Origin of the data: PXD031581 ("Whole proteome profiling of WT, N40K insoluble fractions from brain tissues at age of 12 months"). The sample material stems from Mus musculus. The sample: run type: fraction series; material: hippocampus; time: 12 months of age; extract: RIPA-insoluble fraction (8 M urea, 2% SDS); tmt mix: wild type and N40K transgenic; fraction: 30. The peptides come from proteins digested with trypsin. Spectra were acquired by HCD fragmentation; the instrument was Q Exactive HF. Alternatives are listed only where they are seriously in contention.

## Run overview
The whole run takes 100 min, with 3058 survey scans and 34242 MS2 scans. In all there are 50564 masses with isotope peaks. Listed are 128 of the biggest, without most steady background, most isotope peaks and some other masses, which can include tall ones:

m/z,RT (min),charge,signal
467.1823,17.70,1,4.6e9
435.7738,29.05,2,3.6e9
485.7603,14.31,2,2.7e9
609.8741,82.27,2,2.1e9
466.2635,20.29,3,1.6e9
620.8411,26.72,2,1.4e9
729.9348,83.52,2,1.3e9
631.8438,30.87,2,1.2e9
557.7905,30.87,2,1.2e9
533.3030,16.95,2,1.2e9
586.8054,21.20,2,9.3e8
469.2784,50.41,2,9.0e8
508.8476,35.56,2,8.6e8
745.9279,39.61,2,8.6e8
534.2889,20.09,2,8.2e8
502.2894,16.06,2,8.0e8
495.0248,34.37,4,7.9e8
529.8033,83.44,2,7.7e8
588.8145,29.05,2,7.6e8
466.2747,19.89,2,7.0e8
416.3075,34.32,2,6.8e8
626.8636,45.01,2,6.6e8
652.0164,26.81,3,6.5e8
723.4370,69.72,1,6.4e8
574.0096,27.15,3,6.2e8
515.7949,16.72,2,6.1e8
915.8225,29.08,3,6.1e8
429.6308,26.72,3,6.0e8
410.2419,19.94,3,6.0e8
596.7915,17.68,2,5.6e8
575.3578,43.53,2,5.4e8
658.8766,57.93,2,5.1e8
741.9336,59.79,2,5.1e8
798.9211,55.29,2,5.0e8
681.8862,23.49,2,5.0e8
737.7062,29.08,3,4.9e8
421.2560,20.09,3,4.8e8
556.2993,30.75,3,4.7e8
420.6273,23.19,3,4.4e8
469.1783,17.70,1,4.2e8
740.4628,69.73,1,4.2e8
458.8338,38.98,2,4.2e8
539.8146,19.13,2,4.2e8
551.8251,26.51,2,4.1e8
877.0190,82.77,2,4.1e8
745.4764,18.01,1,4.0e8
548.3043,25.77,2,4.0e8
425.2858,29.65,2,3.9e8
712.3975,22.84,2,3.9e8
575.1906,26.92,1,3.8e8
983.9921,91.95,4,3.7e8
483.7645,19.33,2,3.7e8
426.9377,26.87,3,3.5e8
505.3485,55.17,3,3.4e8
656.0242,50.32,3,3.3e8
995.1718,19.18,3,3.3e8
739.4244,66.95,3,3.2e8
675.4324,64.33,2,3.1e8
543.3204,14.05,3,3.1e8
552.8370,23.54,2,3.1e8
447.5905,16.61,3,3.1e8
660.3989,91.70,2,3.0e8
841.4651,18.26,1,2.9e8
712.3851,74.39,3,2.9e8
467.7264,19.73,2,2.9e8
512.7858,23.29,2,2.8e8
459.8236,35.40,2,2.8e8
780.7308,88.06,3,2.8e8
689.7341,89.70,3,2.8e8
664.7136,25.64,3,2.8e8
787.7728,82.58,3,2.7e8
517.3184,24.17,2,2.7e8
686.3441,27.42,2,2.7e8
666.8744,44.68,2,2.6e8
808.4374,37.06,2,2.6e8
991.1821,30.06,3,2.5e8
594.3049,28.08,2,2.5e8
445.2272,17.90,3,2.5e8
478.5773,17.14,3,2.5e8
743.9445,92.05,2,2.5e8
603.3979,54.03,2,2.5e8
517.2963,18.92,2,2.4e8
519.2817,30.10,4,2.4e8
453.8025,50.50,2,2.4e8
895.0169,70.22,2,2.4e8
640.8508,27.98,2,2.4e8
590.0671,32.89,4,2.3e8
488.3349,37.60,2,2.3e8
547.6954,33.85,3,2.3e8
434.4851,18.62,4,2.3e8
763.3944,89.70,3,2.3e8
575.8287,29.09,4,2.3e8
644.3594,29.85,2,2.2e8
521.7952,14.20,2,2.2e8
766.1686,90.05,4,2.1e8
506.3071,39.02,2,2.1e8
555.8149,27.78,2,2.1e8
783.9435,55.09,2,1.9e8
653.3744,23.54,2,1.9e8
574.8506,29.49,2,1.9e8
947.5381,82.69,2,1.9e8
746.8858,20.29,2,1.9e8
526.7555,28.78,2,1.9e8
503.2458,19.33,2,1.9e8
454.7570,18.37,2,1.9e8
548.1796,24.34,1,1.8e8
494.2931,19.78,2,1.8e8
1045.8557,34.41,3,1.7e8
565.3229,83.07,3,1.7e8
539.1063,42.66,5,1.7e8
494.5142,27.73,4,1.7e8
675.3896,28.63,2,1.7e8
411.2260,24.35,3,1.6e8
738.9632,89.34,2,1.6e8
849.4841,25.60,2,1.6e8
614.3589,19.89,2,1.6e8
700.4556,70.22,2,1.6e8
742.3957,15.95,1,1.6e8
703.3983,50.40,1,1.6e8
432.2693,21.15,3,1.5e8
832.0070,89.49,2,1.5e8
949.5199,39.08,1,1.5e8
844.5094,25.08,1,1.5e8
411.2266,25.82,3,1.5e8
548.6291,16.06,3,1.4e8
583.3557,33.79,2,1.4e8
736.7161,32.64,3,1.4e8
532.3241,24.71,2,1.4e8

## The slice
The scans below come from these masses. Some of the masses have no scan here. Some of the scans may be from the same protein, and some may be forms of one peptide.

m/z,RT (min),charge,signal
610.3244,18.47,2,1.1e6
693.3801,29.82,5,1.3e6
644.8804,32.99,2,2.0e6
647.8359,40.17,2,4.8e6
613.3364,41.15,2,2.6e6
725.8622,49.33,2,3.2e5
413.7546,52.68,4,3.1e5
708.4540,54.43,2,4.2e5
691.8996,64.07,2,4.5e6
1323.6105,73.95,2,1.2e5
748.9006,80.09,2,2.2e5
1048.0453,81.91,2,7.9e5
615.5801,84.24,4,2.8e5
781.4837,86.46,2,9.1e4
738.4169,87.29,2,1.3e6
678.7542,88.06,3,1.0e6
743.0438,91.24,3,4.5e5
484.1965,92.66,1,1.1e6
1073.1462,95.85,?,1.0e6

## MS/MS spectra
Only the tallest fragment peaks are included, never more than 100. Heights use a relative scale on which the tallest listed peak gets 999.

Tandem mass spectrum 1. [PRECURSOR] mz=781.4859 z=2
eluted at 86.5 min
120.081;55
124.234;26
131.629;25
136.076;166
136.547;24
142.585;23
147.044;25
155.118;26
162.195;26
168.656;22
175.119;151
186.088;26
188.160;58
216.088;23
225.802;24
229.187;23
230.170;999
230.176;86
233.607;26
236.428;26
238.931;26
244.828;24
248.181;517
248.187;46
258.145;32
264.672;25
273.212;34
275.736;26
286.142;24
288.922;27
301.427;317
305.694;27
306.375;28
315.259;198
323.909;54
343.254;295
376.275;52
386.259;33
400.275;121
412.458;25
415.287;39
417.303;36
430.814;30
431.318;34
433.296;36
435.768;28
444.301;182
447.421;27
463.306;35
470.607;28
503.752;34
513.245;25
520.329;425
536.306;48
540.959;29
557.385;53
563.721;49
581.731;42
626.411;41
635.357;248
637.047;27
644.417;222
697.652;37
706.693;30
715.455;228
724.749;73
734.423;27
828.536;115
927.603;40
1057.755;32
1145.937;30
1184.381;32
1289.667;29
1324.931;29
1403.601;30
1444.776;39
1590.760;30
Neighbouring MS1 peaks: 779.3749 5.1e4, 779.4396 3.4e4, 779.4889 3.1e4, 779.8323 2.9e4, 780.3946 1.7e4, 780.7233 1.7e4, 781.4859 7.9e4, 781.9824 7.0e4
Plausible peptides:
* [TMT6plex]-LTLSALVDGK[TMT6plex]S: 99%
Annotated peaks: {"tag ion": 230.170, "a(1)": 315.259, "b(1)": 343.254, "b(2)": 444.301, "y(2)": 463.306, "y(3)": 520.329, "b(3)": 557.385, "b(4)-H2O": 626.411, "y(4)": 635.357, "b(4)": 644.417, "b(5)": 715.455, "y(5)": 734.423, "b(6)": 828.536, "b(7)": 927.603}

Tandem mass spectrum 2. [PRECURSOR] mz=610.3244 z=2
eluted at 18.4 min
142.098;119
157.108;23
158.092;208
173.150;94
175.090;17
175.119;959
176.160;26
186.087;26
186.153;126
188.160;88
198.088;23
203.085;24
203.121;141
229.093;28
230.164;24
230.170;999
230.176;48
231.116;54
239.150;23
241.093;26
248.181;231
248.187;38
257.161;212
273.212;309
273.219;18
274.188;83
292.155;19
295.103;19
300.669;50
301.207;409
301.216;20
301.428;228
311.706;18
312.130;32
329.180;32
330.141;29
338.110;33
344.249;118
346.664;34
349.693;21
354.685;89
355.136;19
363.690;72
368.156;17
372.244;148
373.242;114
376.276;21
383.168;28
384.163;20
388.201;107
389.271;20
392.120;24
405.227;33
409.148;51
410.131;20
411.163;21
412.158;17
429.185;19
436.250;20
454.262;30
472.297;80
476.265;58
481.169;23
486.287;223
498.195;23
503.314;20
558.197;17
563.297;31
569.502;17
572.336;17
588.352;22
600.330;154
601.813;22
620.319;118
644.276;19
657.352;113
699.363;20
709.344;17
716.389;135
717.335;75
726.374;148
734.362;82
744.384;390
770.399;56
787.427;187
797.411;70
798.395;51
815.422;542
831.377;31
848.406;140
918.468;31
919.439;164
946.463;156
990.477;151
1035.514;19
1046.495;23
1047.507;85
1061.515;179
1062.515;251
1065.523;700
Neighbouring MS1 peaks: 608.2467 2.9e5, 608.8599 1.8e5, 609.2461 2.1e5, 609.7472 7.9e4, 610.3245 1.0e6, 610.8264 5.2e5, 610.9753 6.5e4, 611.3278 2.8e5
Plausible peptides:
* [TMT6plex]-AANNGSAMVR: 99%
Annotated peaks: {"y(1)-H2O": 157.108, "y(1)-NH3": 158.092, "internal AM-CO": 175.090, "y(1)": 175.119, "internal AN": 186.087, "internal AM": 203.085, "internal MV-CO": 203.121, "internal NN": 229.093, "tag ion": 230.170, "internal MV": 231.116, "y(2)-NH3": 257.161, "a(1)": 273.212, "y(2)": 274.188, "b(1)": 301.207, "internal NGSA": 330.141, "a(2)": 344.249, "b(2)": 372.244, "y(3)-NH3": 388.201, "y(3)": 405.227, "y(4)": 476.265, "b(3)": 486.287, "y(5)": 563.297, "a(4)": 572.336, "b(4)": 600.330, "p-NH3++": 601.813, "y(6)": 620.319, "b(5)": 657.352, "a(6)": 716.389, "y(7)-NH3": 717.335, "b(6)-H2O": 726.374, "y(7)": 734.362, "b(6)": 744.384, "a(7)": 787.427, "b(7)-H2O": 797.411, "b(7)-NH3": 798.395, "b(7)": 815.422, "y(8)-NH3": 831.377, "y(8)": 848.406, "a(8)": 918.468, "y(9)": 919.439, "b(8)": 946.463}

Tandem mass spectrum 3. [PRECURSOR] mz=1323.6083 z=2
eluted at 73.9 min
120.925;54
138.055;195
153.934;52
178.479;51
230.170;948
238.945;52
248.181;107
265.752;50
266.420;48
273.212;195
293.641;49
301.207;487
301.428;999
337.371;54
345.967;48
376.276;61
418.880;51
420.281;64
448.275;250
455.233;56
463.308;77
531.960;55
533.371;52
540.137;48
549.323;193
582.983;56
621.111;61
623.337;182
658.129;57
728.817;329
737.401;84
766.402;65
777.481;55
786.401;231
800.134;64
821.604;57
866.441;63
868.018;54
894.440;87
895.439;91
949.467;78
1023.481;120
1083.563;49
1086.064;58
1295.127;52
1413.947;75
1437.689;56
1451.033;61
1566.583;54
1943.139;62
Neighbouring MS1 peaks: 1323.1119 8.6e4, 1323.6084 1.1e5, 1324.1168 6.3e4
Plausible peptides:
* [TMT6plex]-AFTSEEELGENEMYYC[Carbamidomethyl]SK[TMT6plex] with an M+1 precursor: 50%
* [TMT6plex]-AFTSEEELGEN[Deamidated]EMYYC[Carbamidomethyl]SK[TMT6plex]: 45%
The 1 Da shift has two readings: isotope or deamidation.
Annotated peaks, taking the likeliest candidate: {"tag ion": 230.170, "a(1)": 273.212, "b(1)": 301.207, "y(1)": 376.276, "a(2)": 420.281, "b(2)": 448.275, "y(2)": 463.308, "b(3)": 549.323, "y(3)": 623.337, "y(4)": 786.401, "a(6)": 866.441, "b(6)": 894.440, "b(6) isotope": 895.439, "y(5)": 949.467, "b(7)": 1023.481}

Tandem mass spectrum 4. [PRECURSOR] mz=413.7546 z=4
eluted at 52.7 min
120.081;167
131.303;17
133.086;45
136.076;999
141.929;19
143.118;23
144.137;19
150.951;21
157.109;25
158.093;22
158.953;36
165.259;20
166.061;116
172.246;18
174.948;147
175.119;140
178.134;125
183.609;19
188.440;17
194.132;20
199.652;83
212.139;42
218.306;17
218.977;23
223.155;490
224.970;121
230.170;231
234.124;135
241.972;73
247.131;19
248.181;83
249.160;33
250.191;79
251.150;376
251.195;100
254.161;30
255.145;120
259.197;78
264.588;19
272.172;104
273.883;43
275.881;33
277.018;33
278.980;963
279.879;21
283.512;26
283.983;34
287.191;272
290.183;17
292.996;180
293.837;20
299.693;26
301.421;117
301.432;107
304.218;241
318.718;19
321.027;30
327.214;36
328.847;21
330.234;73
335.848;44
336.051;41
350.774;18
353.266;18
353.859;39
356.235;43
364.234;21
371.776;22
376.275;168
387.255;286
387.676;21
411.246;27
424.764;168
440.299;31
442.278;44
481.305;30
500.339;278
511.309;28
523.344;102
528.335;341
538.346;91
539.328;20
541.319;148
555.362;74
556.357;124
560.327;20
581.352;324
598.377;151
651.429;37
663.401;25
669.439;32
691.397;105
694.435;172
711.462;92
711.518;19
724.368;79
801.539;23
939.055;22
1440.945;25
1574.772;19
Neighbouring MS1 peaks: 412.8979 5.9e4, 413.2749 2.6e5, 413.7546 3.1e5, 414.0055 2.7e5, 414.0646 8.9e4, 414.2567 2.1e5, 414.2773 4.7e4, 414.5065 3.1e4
Plausible peptides:
* [TMT6plex]-GQLYLHIGLRPR: 99%
Annotated peaks: {"imm Y": 136.076, "y(1)-H2O": 157.109, "y(1)-NH3": 158.093, "y(1)": 175.119, "tag ion": 230.170, "y(2)-H2O": 254.161, "y(2)-NH3": 255.145, "a(1)": 259.197, "y(2)": 272.172, "y(7)+++": 283.512, "b(1)": 287.191, "y(5)++": 299.693, "internal GLR": 327.214, "y(6)++": 356.235, "internal LHI": 364.234, "a(2)": 387.255, "y(3)-NH3": 411.246, "y(7)++": 424.764, "internal IGLR": 440.299, "y(8)++": 481.305, "a(3)": 500.339, "b(3)-NH3": 511.309, "y(4)-H2O": 523.344, "b(3)": 528.335, "y(5)-NH3": 581.352, "y(5)": 598.377, "a(4)": 663.401, "b(4)": 691.397, "y(6)-NH3": 694.435, "y(6)": 711.462}

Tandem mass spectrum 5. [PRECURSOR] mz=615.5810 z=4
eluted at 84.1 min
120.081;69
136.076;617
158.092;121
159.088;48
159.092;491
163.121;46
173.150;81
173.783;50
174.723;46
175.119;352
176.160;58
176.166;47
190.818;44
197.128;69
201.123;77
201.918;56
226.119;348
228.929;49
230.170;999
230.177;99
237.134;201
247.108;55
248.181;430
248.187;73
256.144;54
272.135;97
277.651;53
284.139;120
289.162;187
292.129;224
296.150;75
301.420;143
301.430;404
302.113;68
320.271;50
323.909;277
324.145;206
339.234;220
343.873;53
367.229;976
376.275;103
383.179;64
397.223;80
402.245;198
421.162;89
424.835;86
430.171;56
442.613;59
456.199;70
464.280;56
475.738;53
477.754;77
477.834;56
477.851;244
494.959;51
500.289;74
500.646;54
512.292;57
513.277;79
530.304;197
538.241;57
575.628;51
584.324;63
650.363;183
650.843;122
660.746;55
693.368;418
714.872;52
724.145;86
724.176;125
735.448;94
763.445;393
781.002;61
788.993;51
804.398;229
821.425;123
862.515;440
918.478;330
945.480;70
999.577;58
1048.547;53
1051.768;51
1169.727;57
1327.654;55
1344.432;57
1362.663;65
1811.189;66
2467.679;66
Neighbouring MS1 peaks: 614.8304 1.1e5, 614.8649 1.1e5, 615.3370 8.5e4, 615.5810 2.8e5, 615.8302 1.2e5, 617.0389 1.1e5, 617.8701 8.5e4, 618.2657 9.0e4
Plausible peptides:
* [TMT6plex]-HPWIVHWDQLPQYQLNR: 99%
Annotated peaks: {"imm Y": 136.076, "y(1)-NH3": 158.092, "imm W": 159.092, "y(1)": 175.119, "internal PQ": 226.119, "tag ion": 230.170, "internal VH": 237.134, "internal PW-CO": 256.144, "y(2)-NH3": 272.135, "internal PW": 284.139, "y(2)": 289.162, "internal QY": 292.129, "internal HW-CO": 296.150, "internal WD": 302.113, "internal HW": 324.145, "a(1)": 339.234, "b(1)": 367.229, "internal PWI": 397.223, "y(3)": 402.245, "internal WDQ": 430.171, "b(2)": 464.280, "b(6)++": 500.289, "y(4)-H2O": 512.292, "y(4)-NH3": 513.277, "y(4)": 530.304, "internal VHWD": 538.241, "b(7)-H2O++": 584.324, "b(3)": 650.363, "b(8)++": 650.843, "y(5)": 693.368, "b(9)++": 714.872, "a(4)": 735.448, "b(4)": 763.445, "y(6)-NH3": 804.398, "y(6)": 821.425, "b(5)": 862.515, "y(7)": 918.478, "b(6)": 999.577}

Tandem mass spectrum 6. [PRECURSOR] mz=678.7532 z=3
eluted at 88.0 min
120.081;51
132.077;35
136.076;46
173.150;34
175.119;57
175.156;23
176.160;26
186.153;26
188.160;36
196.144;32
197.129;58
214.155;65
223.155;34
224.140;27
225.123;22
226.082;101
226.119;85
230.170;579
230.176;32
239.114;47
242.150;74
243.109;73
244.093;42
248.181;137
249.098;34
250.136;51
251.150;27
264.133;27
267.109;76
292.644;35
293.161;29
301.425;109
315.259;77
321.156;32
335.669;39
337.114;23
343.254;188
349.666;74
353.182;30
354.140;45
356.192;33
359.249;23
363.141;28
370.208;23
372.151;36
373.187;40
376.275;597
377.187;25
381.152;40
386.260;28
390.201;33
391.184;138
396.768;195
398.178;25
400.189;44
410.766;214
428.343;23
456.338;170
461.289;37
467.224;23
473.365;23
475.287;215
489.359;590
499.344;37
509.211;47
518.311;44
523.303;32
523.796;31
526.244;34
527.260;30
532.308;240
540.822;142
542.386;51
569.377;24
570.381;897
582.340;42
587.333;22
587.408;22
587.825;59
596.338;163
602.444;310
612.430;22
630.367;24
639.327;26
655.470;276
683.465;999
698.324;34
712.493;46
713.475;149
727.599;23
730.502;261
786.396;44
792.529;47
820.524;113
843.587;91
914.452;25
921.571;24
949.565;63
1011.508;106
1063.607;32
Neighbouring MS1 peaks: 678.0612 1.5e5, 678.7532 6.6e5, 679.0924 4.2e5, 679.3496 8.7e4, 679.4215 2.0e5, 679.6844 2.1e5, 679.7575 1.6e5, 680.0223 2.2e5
Plausible peptides:
* [TMT6plex]-LLNLHENQIQIIK[TMT6plex]: 99%
Annotated peaks: {"internal QI-CO": 214.155, "internal LH-CO": 223.155, "internal EN-H2O": 226.082, "tag ion": 230.170, "internal HE-CO": 239.114, "internal QI": 242.150, "internal NQ": 243.109, "internal EN": 244.093, "internal HE-H2O": 249.098, "internal LH": 251.150, "internal HE": 267.109, "a(1)": 315.259, "b(1)": 343.254, "internal ENQ-H2O": 354.140, "internal NQI": 356.192, "y(1)-NH3": 359.249, "internal HEN-H2O": 363.141, "internal QIQ": 370.208, "internal ENQ": 372.151, "y(1)": 376.275, "internal HEN": 381.152, "b(5)++": 410.766, "a(2)": 428.343, "b(2)": 456.338, "b(6)++": 475.287, "y(2)": 489.359, "internal HENQ": 509.211, "b(7)-H2O++": 523.303, "b(7)-NH3++": 523.796, "b(7)++": 532.308, "a(3)": 542.386, "b(3)": 570.381, "b(8)-H2O++": 587.333, "b(8)-NH3++": 587.825, "b(8)++": 596.338, "y(3)": 602.444, "a(4)": 655.470, "b(4)": 683.465, "y(4)-H2O": 712.493, "y(4)-NH3": 713.475, "y(4)": 730.502, "a(5)": 792.529, "b(5)": 820.524, "y(5)": 843.587, "a(6)": 921.571, "b(6)": 949.565, "b(7)": 1063.607}
Probable co-eluting peptide: [TMT6plex]-C[Carbamidomethyl]HGNTLLPQFLGMYR, 3+, precursor 679.35. Ions: y(1) 175.119, y(4) 526.244, b(2) 527.260, y(5) 639.327, b(4) 698.324, y(6) 786.396, y(7) 914.452, y(8) 1011.508

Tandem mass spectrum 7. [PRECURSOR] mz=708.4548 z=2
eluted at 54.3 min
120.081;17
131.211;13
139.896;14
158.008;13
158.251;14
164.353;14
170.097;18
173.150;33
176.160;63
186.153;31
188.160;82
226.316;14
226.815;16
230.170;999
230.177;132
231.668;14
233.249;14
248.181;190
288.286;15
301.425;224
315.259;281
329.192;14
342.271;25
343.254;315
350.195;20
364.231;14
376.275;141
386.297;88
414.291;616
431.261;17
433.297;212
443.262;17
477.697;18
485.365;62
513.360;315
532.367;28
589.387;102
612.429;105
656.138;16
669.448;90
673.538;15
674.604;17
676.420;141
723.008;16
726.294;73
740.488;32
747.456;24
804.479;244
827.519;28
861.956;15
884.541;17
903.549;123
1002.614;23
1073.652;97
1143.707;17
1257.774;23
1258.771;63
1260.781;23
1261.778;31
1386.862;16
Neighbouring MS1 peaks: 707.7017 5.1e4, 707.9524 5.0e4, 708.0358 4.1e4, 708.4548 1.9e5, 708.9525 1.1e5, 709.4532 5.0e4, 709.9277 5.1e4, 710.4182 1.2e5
Plausible peptides:
* [TMT6plex]-IAVVGASGVGK[TMT6plex]: 99%
Annotated peaks: {"tag ion": 230.170, "a(1)": 315.259, "b(1)": 343.254, "y(1)": 376.275, "a(2)": 386.297, "b(2)": 414.291, "y(2)": 433.297, "a(3)": 485.365, "b(3)": 513.360, "y(3)": 532.367, "y(4)": 589.387, "b(4)": 612.429, "b(5)": 669.448, "y(5)": 676.420, "b(6)": 740.488, "y(6)": 747.456, "y(7)": 804.479, "b(7)": 827.519, "b(8)": 884.541, "y(8)": 903.549, "y(9)": 1002.614, "y(10)": 1073.652}

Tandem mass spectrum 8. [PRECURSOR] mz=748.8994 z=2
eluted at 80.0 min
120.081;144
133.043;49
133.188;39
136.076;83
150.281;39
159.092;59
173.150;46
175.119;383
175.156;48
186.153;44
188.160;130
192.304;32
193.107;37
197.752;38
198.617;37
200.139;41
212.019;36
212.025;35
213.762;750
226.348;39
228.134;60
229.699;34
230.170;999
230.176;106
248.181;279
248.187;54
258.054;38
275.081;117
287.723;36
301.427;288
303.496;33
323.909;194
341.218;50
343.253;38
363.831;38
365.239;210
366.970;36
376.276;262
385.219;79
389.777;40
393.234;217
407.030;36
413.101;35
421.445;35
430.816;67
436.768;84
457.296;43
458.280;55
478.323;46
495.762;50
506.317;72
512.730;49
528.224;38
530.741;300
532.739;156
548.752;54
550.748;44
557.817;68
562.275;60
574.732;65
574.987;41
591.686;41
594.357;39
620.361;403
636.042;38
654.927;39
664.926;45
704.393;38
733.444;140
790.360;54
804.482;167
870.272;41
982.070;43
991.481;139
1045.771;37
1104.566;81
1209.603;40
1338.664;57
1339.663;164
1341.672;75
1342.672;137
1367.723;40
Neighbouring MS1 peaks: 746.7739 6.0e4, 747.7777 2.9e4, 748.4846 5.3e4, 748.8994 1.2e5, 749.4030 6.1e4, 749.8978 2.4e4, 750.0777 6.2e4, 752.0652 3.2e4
Plausible peptides:
* [TMT6plex]-YLNLAMC[Carbamidomethyl]NLR: 99%
Annotated peaks: {"imm C(cam)": 133.043, "imm Y": 136.076, "y(1)": 175.119, "tag ion": 230.170, "internal LNL": 341.218, "a(1)": 365.239, "y(3)-NH3": 385.219, "b(1)": 393.234, "a(2)": 478.323, "b(2)": 506.317, "y(4)": 562.275, "b(3)": 620.361, "b(4)": 733.444, "b(5)": 804.482, "y(8)": 991.481, "y(9)": 1104.566, "b(8)": 1209.603}

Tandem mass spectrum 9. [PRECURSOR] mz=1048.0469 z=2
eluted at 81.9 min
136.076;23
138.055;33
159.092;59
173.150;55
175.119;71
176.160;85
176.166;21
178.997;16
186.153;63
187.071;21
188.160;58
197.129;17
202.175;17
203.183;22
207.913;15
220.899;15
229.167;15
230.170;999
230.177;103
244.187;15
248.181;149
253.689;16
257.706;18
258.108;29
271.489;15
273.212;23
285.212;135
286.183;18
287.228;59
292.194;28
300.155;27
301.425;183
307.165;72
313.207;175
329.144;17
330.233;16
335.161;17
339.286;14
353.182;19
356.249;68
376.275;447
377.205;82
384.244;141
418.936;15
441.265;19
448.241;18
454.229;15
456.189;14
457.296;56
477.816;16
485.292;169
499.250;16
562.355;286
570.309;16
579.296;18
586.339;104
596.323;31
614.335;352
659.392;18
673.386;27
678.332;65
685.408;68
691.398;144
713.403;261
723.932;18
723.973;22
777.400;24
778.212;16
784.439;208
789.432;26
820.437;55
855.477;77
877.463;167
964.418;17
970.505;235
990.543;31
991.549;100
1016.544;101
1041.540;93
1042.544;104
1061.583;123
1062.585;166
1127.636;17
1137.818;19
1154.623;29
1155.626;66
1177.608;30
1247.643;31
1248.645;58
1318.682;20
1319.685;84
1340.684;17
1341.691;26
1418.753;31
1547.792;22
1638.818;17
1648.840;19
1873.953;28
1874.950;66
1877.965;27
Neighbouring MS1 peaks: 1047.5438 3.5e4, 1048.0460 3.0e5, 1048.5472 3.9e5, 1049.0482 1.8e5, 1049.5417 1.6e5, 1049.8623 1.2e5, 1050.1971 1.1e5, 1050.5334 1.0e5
Plausible peptides:
* [TMT6plex]-M[Oxidation]ATEVAADALGEEWK[TMT6plex]: 99%
Annotated peaks: {"imm W": 159.092, "tag ion": 230.170, "internal AAD": 258.108, "internal EVA": 300.155, "internal AADA": 329.144, "y(1)": 376.275, "b(1)": 377.205, "b(2)-CH4SO": 384.244, "b(2)": 448.241, "b(3)-CH4SO": 485.292, "y(2)": 562.355, "b(4)-CH4SO": 614.335, "y(3)-H2O": 673.386, "b(4)": 678.332, "y(3)": 691.398, "b(5)-CH4SO": 713.403, "b(5)": 777.400, "b(6)-CH4SO": 784.439, "y(4)": 820.437, "b(7)-CH4SO": 855.477, "y(5)": 877.463, "b(8)-CH4SO": 970.505, "y(6)": 990.543, "b(9)-CH4SO": 1041.540, "b(9)-CH4SO isotope": 1042.544, "y(7)": 1061.583, "b(10)-CH4SO": 1154.623, "y(9)": 1247.643, "y(10)": 1318.682, "b(12)-CH4SO": 1340.684, "b(12)-CH4SO isotope": 1341.691}

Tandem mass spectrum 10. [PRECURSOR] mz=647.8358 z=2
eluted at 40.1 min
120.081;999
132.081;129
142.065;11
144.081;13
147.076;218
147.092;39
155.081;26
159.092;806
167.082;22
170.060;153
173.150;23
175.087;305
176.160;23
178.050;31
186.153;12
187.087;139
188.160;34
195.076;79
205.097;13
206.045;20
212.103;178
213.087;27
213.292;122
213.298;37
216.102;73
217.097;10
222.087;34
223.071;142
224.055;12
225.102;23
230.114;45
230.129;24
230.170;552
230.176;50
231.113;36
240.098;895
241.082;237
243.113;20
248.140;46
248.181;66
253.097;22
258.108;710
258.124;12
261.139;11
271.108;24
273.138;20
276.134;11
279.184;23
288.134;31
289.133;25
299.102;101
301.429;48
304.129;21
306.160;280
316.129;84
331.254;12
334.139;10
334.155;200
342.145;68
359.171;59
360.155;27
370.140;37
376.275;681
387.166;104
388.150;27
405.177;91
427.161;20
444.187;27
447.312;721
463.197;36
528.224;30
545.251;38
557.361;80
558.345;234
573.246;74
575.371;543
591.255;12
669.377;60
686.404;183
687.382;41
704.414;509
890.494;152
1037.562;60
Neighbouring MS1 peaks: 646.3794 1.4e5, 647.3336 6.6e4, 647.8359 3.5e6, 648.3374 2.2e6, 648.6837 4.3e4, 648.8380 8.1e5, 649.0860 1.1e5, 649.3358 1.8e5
Plausible peptides:
* EQFWEQAK[TMT6plex]: 99%
Annotated peaks: {"imm F": 120.081, "imm W": 159.092, "a(2)": 230.114, "tag ion": 230.170, "b(2)-H2O": 240.098, "b(2)-NH3": 241.082, "internal QF-CO": 248.140, "b(2)": 258.108, "internal QF": 276.134, "internal WE-CO": 288.134, "internal FW-CO": 306.160, "internal WE": 316.129, "internal FW": 334.155, "y(1)": 376.275, "b(3)-H2O": 387.166, "b(3)-NH3": 388.150, "b(3)": 405.177, "internal WEQ": 444.187, "y(2)": 447.312, "internal FWE": 463.197, "y(3)-H2O": 557.361, "y(3)-NH3": 558.345, "b(4)-H2O": 573.246, "y(3)": 575.371, "b(4)": 591.255, "y(4)-H2O": 686.404, "y(4)-NH3": 687.382, "y(4)": 704.414, "y(5)": 890.494, "y(6)": 1037.562}

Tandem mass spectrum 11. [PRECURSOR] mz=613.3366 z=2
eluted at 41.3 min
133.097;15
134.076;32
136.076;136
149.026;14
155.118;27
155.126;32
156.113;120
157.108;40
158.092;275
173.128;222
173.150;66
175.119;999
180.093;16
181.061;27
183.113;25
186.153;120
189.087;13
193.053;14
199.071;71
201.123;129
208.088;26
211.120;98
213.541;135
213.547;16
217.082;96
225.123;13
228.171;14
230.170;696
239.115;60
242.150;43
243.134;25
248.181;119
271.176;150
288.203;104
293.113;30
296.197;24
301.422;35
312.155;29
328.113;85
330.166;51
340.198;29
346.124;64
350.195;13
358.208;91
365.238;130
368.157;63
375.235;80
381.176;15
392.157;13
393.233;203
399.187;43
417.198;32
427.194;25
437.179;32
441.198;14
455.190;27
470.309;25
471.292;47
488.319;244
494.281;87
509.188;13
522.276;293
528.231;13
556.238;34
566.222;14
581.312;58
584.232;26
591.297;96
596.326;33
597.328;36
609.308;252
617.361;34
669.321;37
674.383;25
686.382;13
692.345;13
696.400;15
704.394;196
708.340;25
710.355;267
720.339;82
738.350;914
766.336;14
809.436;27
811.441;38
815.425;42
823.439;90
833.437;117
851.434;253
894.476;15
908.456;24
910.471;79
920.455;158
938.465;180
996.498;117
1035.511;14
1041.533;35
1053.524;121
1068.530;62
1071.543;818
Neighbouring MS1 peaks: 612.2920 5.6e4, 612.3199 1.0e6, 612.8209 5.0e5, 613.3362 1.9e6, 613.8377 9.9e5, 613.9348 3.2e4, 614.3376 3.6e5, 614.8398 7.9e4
Plausible peptides:
* [TMT6plex]-YESELSLR: 99%
Annotated peaks: {"imm Y": 136.076, "y(1)-H2O": 157.108, "y(1)-NH3": 158.092, "internal LS-CO": 173.128, "y(1)": 175.119, "internal LS-H2O": 183.113, "internal ES-CO": 189.087, "internal ES-H2O": 199.071, "internal LS": 201.123, "internal ES": 217.082, "internal EL-H2O": 225.123, "tag ion": 230.170, "internal EL": 243.134, "y(2)-NH3": 271.176, "y(2)": 288.203, "internal SEL-H2O": 312.155, "internal ESE-H2O": 328.113, "internal SEL": 330.166, "internal ESE": 346.124, "y(3)-NH3": 358.208, "a(1)": 365.238, "y(3)": 375.235, "b(1)": 393.233, "internal SELS": 417.198, "y(4)-H2O": 470.309, "y(4)-NH3": 471.292, "y(4)": 488.319, "a(2)": 494.281, "b(2)": 522.276, "a(3)": 581.312, "b(3)-H2O": 591.297, "b(3)": 609.308, "y(5)": 617.361, "y(6)-H2O": 686.382, "y(6)": 704.394, "a(4)": 710.355, "b(4)-H2O": 720.339, "b(4)": 738.350, "y(7)-H2O": 815.425, "a(5)": 823.439, "y(7)": 833.437, "b(5)": 851.434, "a(6)": 910.471, "b(6)-H2O": 920.455, "b(6)": 938.465}

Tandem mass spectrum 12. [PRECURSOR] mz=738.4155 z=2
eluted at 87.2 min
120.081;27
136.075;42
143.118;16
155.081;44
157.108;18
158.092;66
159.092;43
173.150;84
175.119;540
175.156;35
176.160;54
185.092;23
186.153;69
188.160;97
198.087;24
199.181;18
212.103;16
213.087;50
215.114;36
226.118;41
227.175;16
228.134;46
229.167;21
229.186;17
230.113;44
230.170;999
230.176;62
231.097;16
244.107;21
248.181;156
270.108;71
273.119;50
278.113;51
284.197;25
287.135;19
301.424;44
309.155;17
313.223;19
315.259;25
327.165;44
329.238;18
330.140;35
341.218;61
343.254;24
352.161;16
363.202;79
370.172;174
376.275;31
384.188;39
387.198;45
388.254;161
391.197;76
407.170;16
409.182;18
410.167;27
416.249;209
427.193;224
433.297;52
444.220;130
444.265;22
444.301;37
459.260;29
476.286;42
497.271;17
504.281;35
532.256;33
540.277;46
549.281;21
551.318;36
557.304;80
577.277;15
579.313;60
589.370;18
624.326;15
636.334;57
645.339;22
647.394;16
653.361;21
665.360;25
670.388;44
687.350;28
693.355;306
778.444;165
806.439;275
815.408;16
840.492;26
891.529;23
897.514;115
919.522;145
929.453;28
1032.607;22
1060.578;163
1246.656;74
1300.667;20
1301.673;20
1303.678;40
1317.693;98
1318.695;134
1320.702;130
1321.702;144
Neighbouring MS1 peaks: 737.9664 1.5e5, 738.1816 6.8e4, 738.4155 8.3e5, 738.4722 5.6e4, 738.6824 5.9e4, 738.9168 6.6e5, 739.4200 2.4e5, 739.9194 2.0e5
Plausible peptides:
* [TMT6plex]-WYGGILLGPDR: 99%
Annotated peaks: {"imm Y": 136.075, "internal GP": 155.081, "y(1)-H2O": 157.108, "y(1)-NH3": 158.092, "imm W": 159.092, "y(1)": 175.119, "internal PD-CO": 185.092, "internal IL-CO": 199.181, "internal PD": 213.087, "internal IL": 227.175, "internal GGI": 228.134, "tag ion": 230.170, "internal GPD": 270.108, "y(2)-NH3": 273.119, "internal YGG": 278.113, "internal GIL": 284.197, "internal GGIL": 341.218, "y(3)-NH3": 370.172, "y(3)": 387.198, "a(1)": 388.254, "internal YGGI": 391.197, "b(1)": 416.249, "y(4)-NH3": 427.193, "y(4)": 444.220, "y(5)-NH3": 540.277, "a(2)": 551.318, "y(5)": 557.304, "b(2)": 579.313, "b(3)": 636.334, "y(6)-NH3": 653.361, "a(4)": 665.360, "y(6)": 670.388, "b(4)": 693.355, "a(5)": 778.444, "b(5)": 806.439, "y(8)": 840.492, "a(6)": 891.529, "y(9)": 897.514, "b(6)": 919.522, "b(7)": 1032.607, "y(10)": 1060.578}

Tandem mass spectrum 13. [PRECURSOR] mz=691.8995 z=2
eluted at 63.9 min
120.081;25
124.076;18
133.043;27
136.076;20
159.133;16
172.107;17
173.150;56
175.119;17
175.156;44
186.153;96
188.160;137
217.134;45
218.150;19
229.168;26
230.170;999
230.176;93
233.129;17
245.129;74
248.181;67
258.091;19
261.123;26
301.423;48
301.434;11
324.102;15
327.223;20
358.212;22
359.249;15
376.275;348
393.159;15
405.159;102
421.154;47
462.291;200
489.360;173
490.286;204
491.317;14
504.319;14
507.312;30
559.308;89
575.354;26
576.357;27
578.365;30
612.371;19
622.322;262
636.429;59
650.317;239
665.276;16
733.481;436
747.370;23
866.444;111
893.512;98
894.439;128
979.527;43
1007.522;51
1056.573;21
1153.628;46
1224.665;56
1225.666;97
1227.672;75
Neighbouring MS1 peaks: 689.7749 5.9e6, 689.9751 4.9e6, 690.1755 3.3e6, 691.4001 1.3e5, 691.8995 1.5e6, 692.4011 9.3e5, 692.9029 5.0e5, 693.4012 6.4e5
Plausible peptides:
* [TMT6plex]-PYC[Carbamidomethyl]PFIK[TMT6plex]: 99%
Annotated peaks: {"imm F": 120.081, "imm C(cam)": 133.043, "imm Y": 136.076, "internal PF-CO": 217.134, "tag ion": 230.170, "internal PF": 245.129, "internal C[Carbamidomethyl]P": 258.091, "internal YC[Carbamidomethyl]": 324.102, "b(1)": 327.223, "internal PFI": 358.212, "y(1)-NH3": 359.249, "y(1)": 376.275, "internal C[Carbamidomethyl]PF": 405.159, "internal YC[Carbamidomethyl]P": 421.154, "a(2)": 462.291, "y(2)": 489.360, "b(2)": 490.286, "a(3)": 622.322, "y(3)": 636.429, "b(3)": 650.317, "y(4)": 733.481, "b(4)": 747.370, "a(5)": 866.444, "y(5)": 893.512, "b(5)": 894.439, "a(6)": 979.527, "b(6)": 1007.522, "y(6)": 1056.573}

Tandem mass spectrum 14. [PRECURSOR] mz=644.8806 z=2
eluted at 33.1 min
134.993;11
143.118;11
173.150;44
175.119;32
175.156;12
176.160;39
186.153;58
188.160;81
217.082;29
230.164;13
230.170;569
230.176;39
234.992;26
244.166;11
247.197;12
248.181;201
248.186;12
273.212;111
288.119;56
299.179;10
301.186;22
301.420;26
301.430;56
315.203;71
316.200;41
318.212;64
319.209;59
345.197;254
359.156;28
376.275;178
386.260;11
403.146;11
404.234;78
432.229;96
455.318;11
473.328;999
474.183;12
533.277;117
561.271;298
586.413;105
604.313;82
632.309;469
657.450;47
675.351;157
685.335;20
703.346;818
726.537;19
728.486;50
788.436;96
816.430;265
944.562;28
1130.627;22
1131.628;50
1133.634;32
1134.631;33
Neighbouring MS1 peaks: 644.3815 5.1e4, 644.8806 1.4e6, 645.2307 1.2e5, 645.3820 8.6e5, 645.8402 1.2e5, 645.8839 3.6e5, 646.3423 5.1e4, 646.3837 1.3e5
Plausible peptides:
* [TMT6plex]-DSQ[Deamidated]AALPK[TMT6plex]: 99%
Annotated peaks: {"internal SQ[Deamidated]": 217.082, "tag ion": 230.170, "internal SQ[Deamidated]A": 288.119, "b(1)": 345.197, "internal SQ[Deamidated]AA": 359.156, "y(1)": 376.275, "a(2)": 404.234, "b(2)": 432.229, "y(2)-H2O": 455.318, "y(2)": 473.328, "a(3)": 533.277, "b(3)": 561.271, "y(3)": 586.413, "a(4)": 604.313, "b(4)": 632.309, "y(4)": 657.450, "a(5)": 675.351, "b(5)-H2O": 685.335, "b(5)": 703.346, "y(5)": 728.486, "a(6)": 788.436, "b(6)": 816.430, "y(7)": 944.562}

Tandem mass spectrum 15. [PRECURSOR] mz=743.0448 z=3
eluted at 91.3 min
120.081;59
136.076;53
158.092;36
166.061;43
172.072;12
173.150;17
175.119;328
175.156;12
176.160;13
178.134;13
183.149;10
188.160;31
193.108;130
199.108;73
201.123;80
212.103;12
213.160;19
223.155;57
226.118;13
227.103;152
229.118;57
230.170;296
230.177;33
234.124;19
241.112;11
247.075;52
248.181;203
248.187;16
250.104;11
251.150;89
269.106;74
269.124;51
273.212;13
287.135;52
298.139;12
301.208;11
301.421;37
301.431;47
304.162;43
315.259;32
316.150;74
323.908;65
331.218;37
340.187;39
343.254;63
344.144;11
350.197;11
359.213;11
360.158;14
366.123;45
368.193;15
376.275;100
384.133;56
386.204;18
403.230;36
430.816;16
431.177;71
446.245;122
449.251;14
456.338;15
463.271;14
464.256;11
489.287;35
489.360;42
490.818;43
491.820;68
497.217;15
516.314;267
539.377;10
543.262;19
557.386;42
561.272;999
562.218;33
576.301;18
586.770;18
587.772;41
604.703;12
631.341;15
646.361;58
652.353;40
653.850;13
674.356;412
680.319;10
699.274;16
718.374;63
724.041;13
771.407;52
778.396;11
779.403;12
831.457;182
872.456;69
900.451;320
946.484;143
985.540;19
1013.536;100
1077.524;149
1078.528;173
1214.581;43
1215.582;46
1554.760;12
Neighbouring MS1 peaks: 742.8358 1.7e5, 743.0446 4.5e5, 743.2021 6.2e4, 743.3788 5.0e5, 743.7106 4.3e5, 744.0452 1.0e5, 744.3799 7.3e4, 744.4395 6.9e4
Plausible peptides:
* [TMT6plex]-TDDIPELHMDLSDIVER: 99%
Annotated peaks: {"y(1)-NH3": 158.092, "y(1)": 175.119, "internal PE-CO": 199.108, "internal LS": 201.123, "internal IV": 213.160, "internal LH-CO": 223.155, "internal PE": 227.103, "internal DI": 229.118, "tag ion": 230.170, "internal HM-CO": 241.112, "internal MD": 247.075, "internal LH": 251.150, "internal HM": 269.106, "y(2)-NH3": 287.135, "internal DLS-H2O": 298.139, "y(2)": 304.162, "internal DLS": 316.150, "b(1)": 331.218, "internal IPE": 340.187, "internal DDI": 344.144, "internal MDL": 360.158, "internal HMD": 384.133, "y(3)-NH3": 386.204, "y(3)": 403.230, "internal DLSD": 431.177, "b(2)": 446.245, "internal LHMD": 497.217, "y(4)": 516.314, "b(3)-H2O": 543.262, "b(3)": 561.272, "y(5)": 631.341, "a(4)": 646.361, "b(4)": 674.356, "y(6)": 718.374, "b(5)": 771.407, "y(7)": 831.457, "a(6)": 872.456, "b(6)": 900.451, "y(8)": 946.484, "a(7)": 985.540, "b(7)": 1013.536, "y(9)": 1077.524, "y(9) isotope": 1078.528, "y(10)": 1214.581, "y(10) isotope": 1215.582}

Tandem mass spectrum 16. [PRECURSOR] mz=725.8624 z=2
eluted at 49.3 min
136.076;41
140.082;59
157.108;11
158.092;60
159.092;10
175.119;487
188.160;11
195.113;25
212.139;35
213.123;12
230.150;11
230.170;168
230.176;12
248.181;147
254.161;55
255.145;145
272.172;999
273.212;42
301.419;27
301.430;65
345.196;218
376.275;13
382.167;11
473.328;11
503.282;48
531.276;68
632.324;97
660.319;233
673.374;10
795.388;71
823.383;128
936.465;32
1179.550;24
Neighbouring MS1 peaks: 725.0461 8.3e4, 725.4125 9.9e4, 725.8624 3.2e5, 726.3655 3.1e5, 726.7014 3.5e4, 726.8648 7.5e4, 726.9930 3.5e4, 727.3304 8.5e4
Plausible peptides:
* [TMT6plex]-DWEYIQDPR: 99%
Annotated peaks: {"imm Y": 136.076, "y(1)-H2O": 157.108, "y(1)-NH3": 158.092, "imm W": 159.092, "y(1)": 175.119, "tag ion": 230.170, "y(2)-H2O": 254.161, "y(2)-NH3": 255.145, "y(2)": 272.172, "b(1)": 345.196, "a(2)": 503.282, "b(2)": 531.276, "a(3)": 632.324, "b(3)": 660.319, "a(4)": 795.388, "b(4)": 823.383, "b(5)": 936.465, "b(7)": 1179.550}

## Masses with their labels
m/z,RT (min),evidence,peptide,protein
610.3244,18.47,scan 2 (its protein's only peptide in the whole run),[TMT6plex]-AANNGSAMVR,Edc4 (rests on one peptide)
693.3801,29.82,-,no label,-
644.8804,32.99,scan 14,[TMT6plex]-DSQ[Deamidated]AALPK[TMT6plex],Dbn1
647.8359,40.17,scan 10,EQFWEQAK[TMT6plex],Dbn1
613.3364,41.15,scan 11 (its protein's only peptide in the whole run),[TMT6plex]-YESELSLR,"Krt33b (or a close relative), a contaminant (rests on one peptide)"
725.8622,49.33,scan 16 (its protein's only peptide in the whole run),[TMT6plex]-DWEYIQDPR,Nrp2 (rests on one peptide)
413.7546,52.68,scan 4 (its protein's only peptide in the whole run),[TMT6plex]-GQLYLHIGLRPR,Nlgn4l (rests on one peptide)
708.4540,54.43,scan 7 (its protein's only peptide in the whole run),[TMT6plex]-IAVVGASGVGK[TMT6plex],Rasl11b (rests on one peptide)
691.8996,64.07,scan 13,[TMT6plex]-PYC[Carbamidomethyl]PFIK[TMT6plex],Dbn1
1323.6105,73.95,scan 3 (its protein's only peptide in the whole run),[TMT6plex]-AFTSEEELGENEMYYC[Carbamidomethyl]SK[TMT6plex] with an M+1 precursor (uncertain),Usp32 (rests on one peptide)
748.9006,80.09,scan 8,[TMT6plex]-YLNLAMC[Carbamidomethyl]NLR,Lrrc4c
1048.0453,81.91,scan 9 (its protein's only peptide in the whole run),[TMT6plex]-M[Oxidation]ATEVAADALGEEWK[TMT6plex],Rps6 (rests on one peptide)
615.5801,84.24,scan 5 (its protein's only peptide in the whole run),[TMT6plex]-HPWIVHWDQLPQYQLNR,Rps6ka3 (rests on one peptide)
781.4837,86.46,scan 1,[TMT6plex]-LTLSALVDGK[TMT6plex]S,Vdac2
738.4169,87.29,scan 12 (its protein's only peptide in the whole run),[TMT6plex]-WYGGILLGPDR,Impact (rests on one peptide)
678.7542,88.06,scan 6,[TMT6plex]-LLNLHENQIQIIK[TMT6plex],Lrrc4c
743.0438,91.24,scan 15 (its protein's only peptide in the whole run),[TMT6plex]-TDDIPELHMDLSDIVER,Usp32 (rests on one peptide)
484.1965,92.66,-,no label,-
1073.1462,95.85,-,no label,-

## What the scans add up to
- Scans 3 and 15: 2 peptides of Ubiquitin carboxyl-terminal hydrolase 32 (Usp32, F8VPZ3). These scans cover residues 305-321 and 1241-1258 of its 1604 residues.
- Scans 6 and 8: 2 peptides of Leucine-rich repeat-containing protein 4C (Lrrc4c, Q8C031). These scans cover residues 80-92 and 201-210 of its 640 residues.
- Scans 10, 13 and 14: 3 peptides of Drebrin (Dbn1, Q9QXS6). These scans cover residues 72-79, 178-185 and 323-329 of its 706 residues.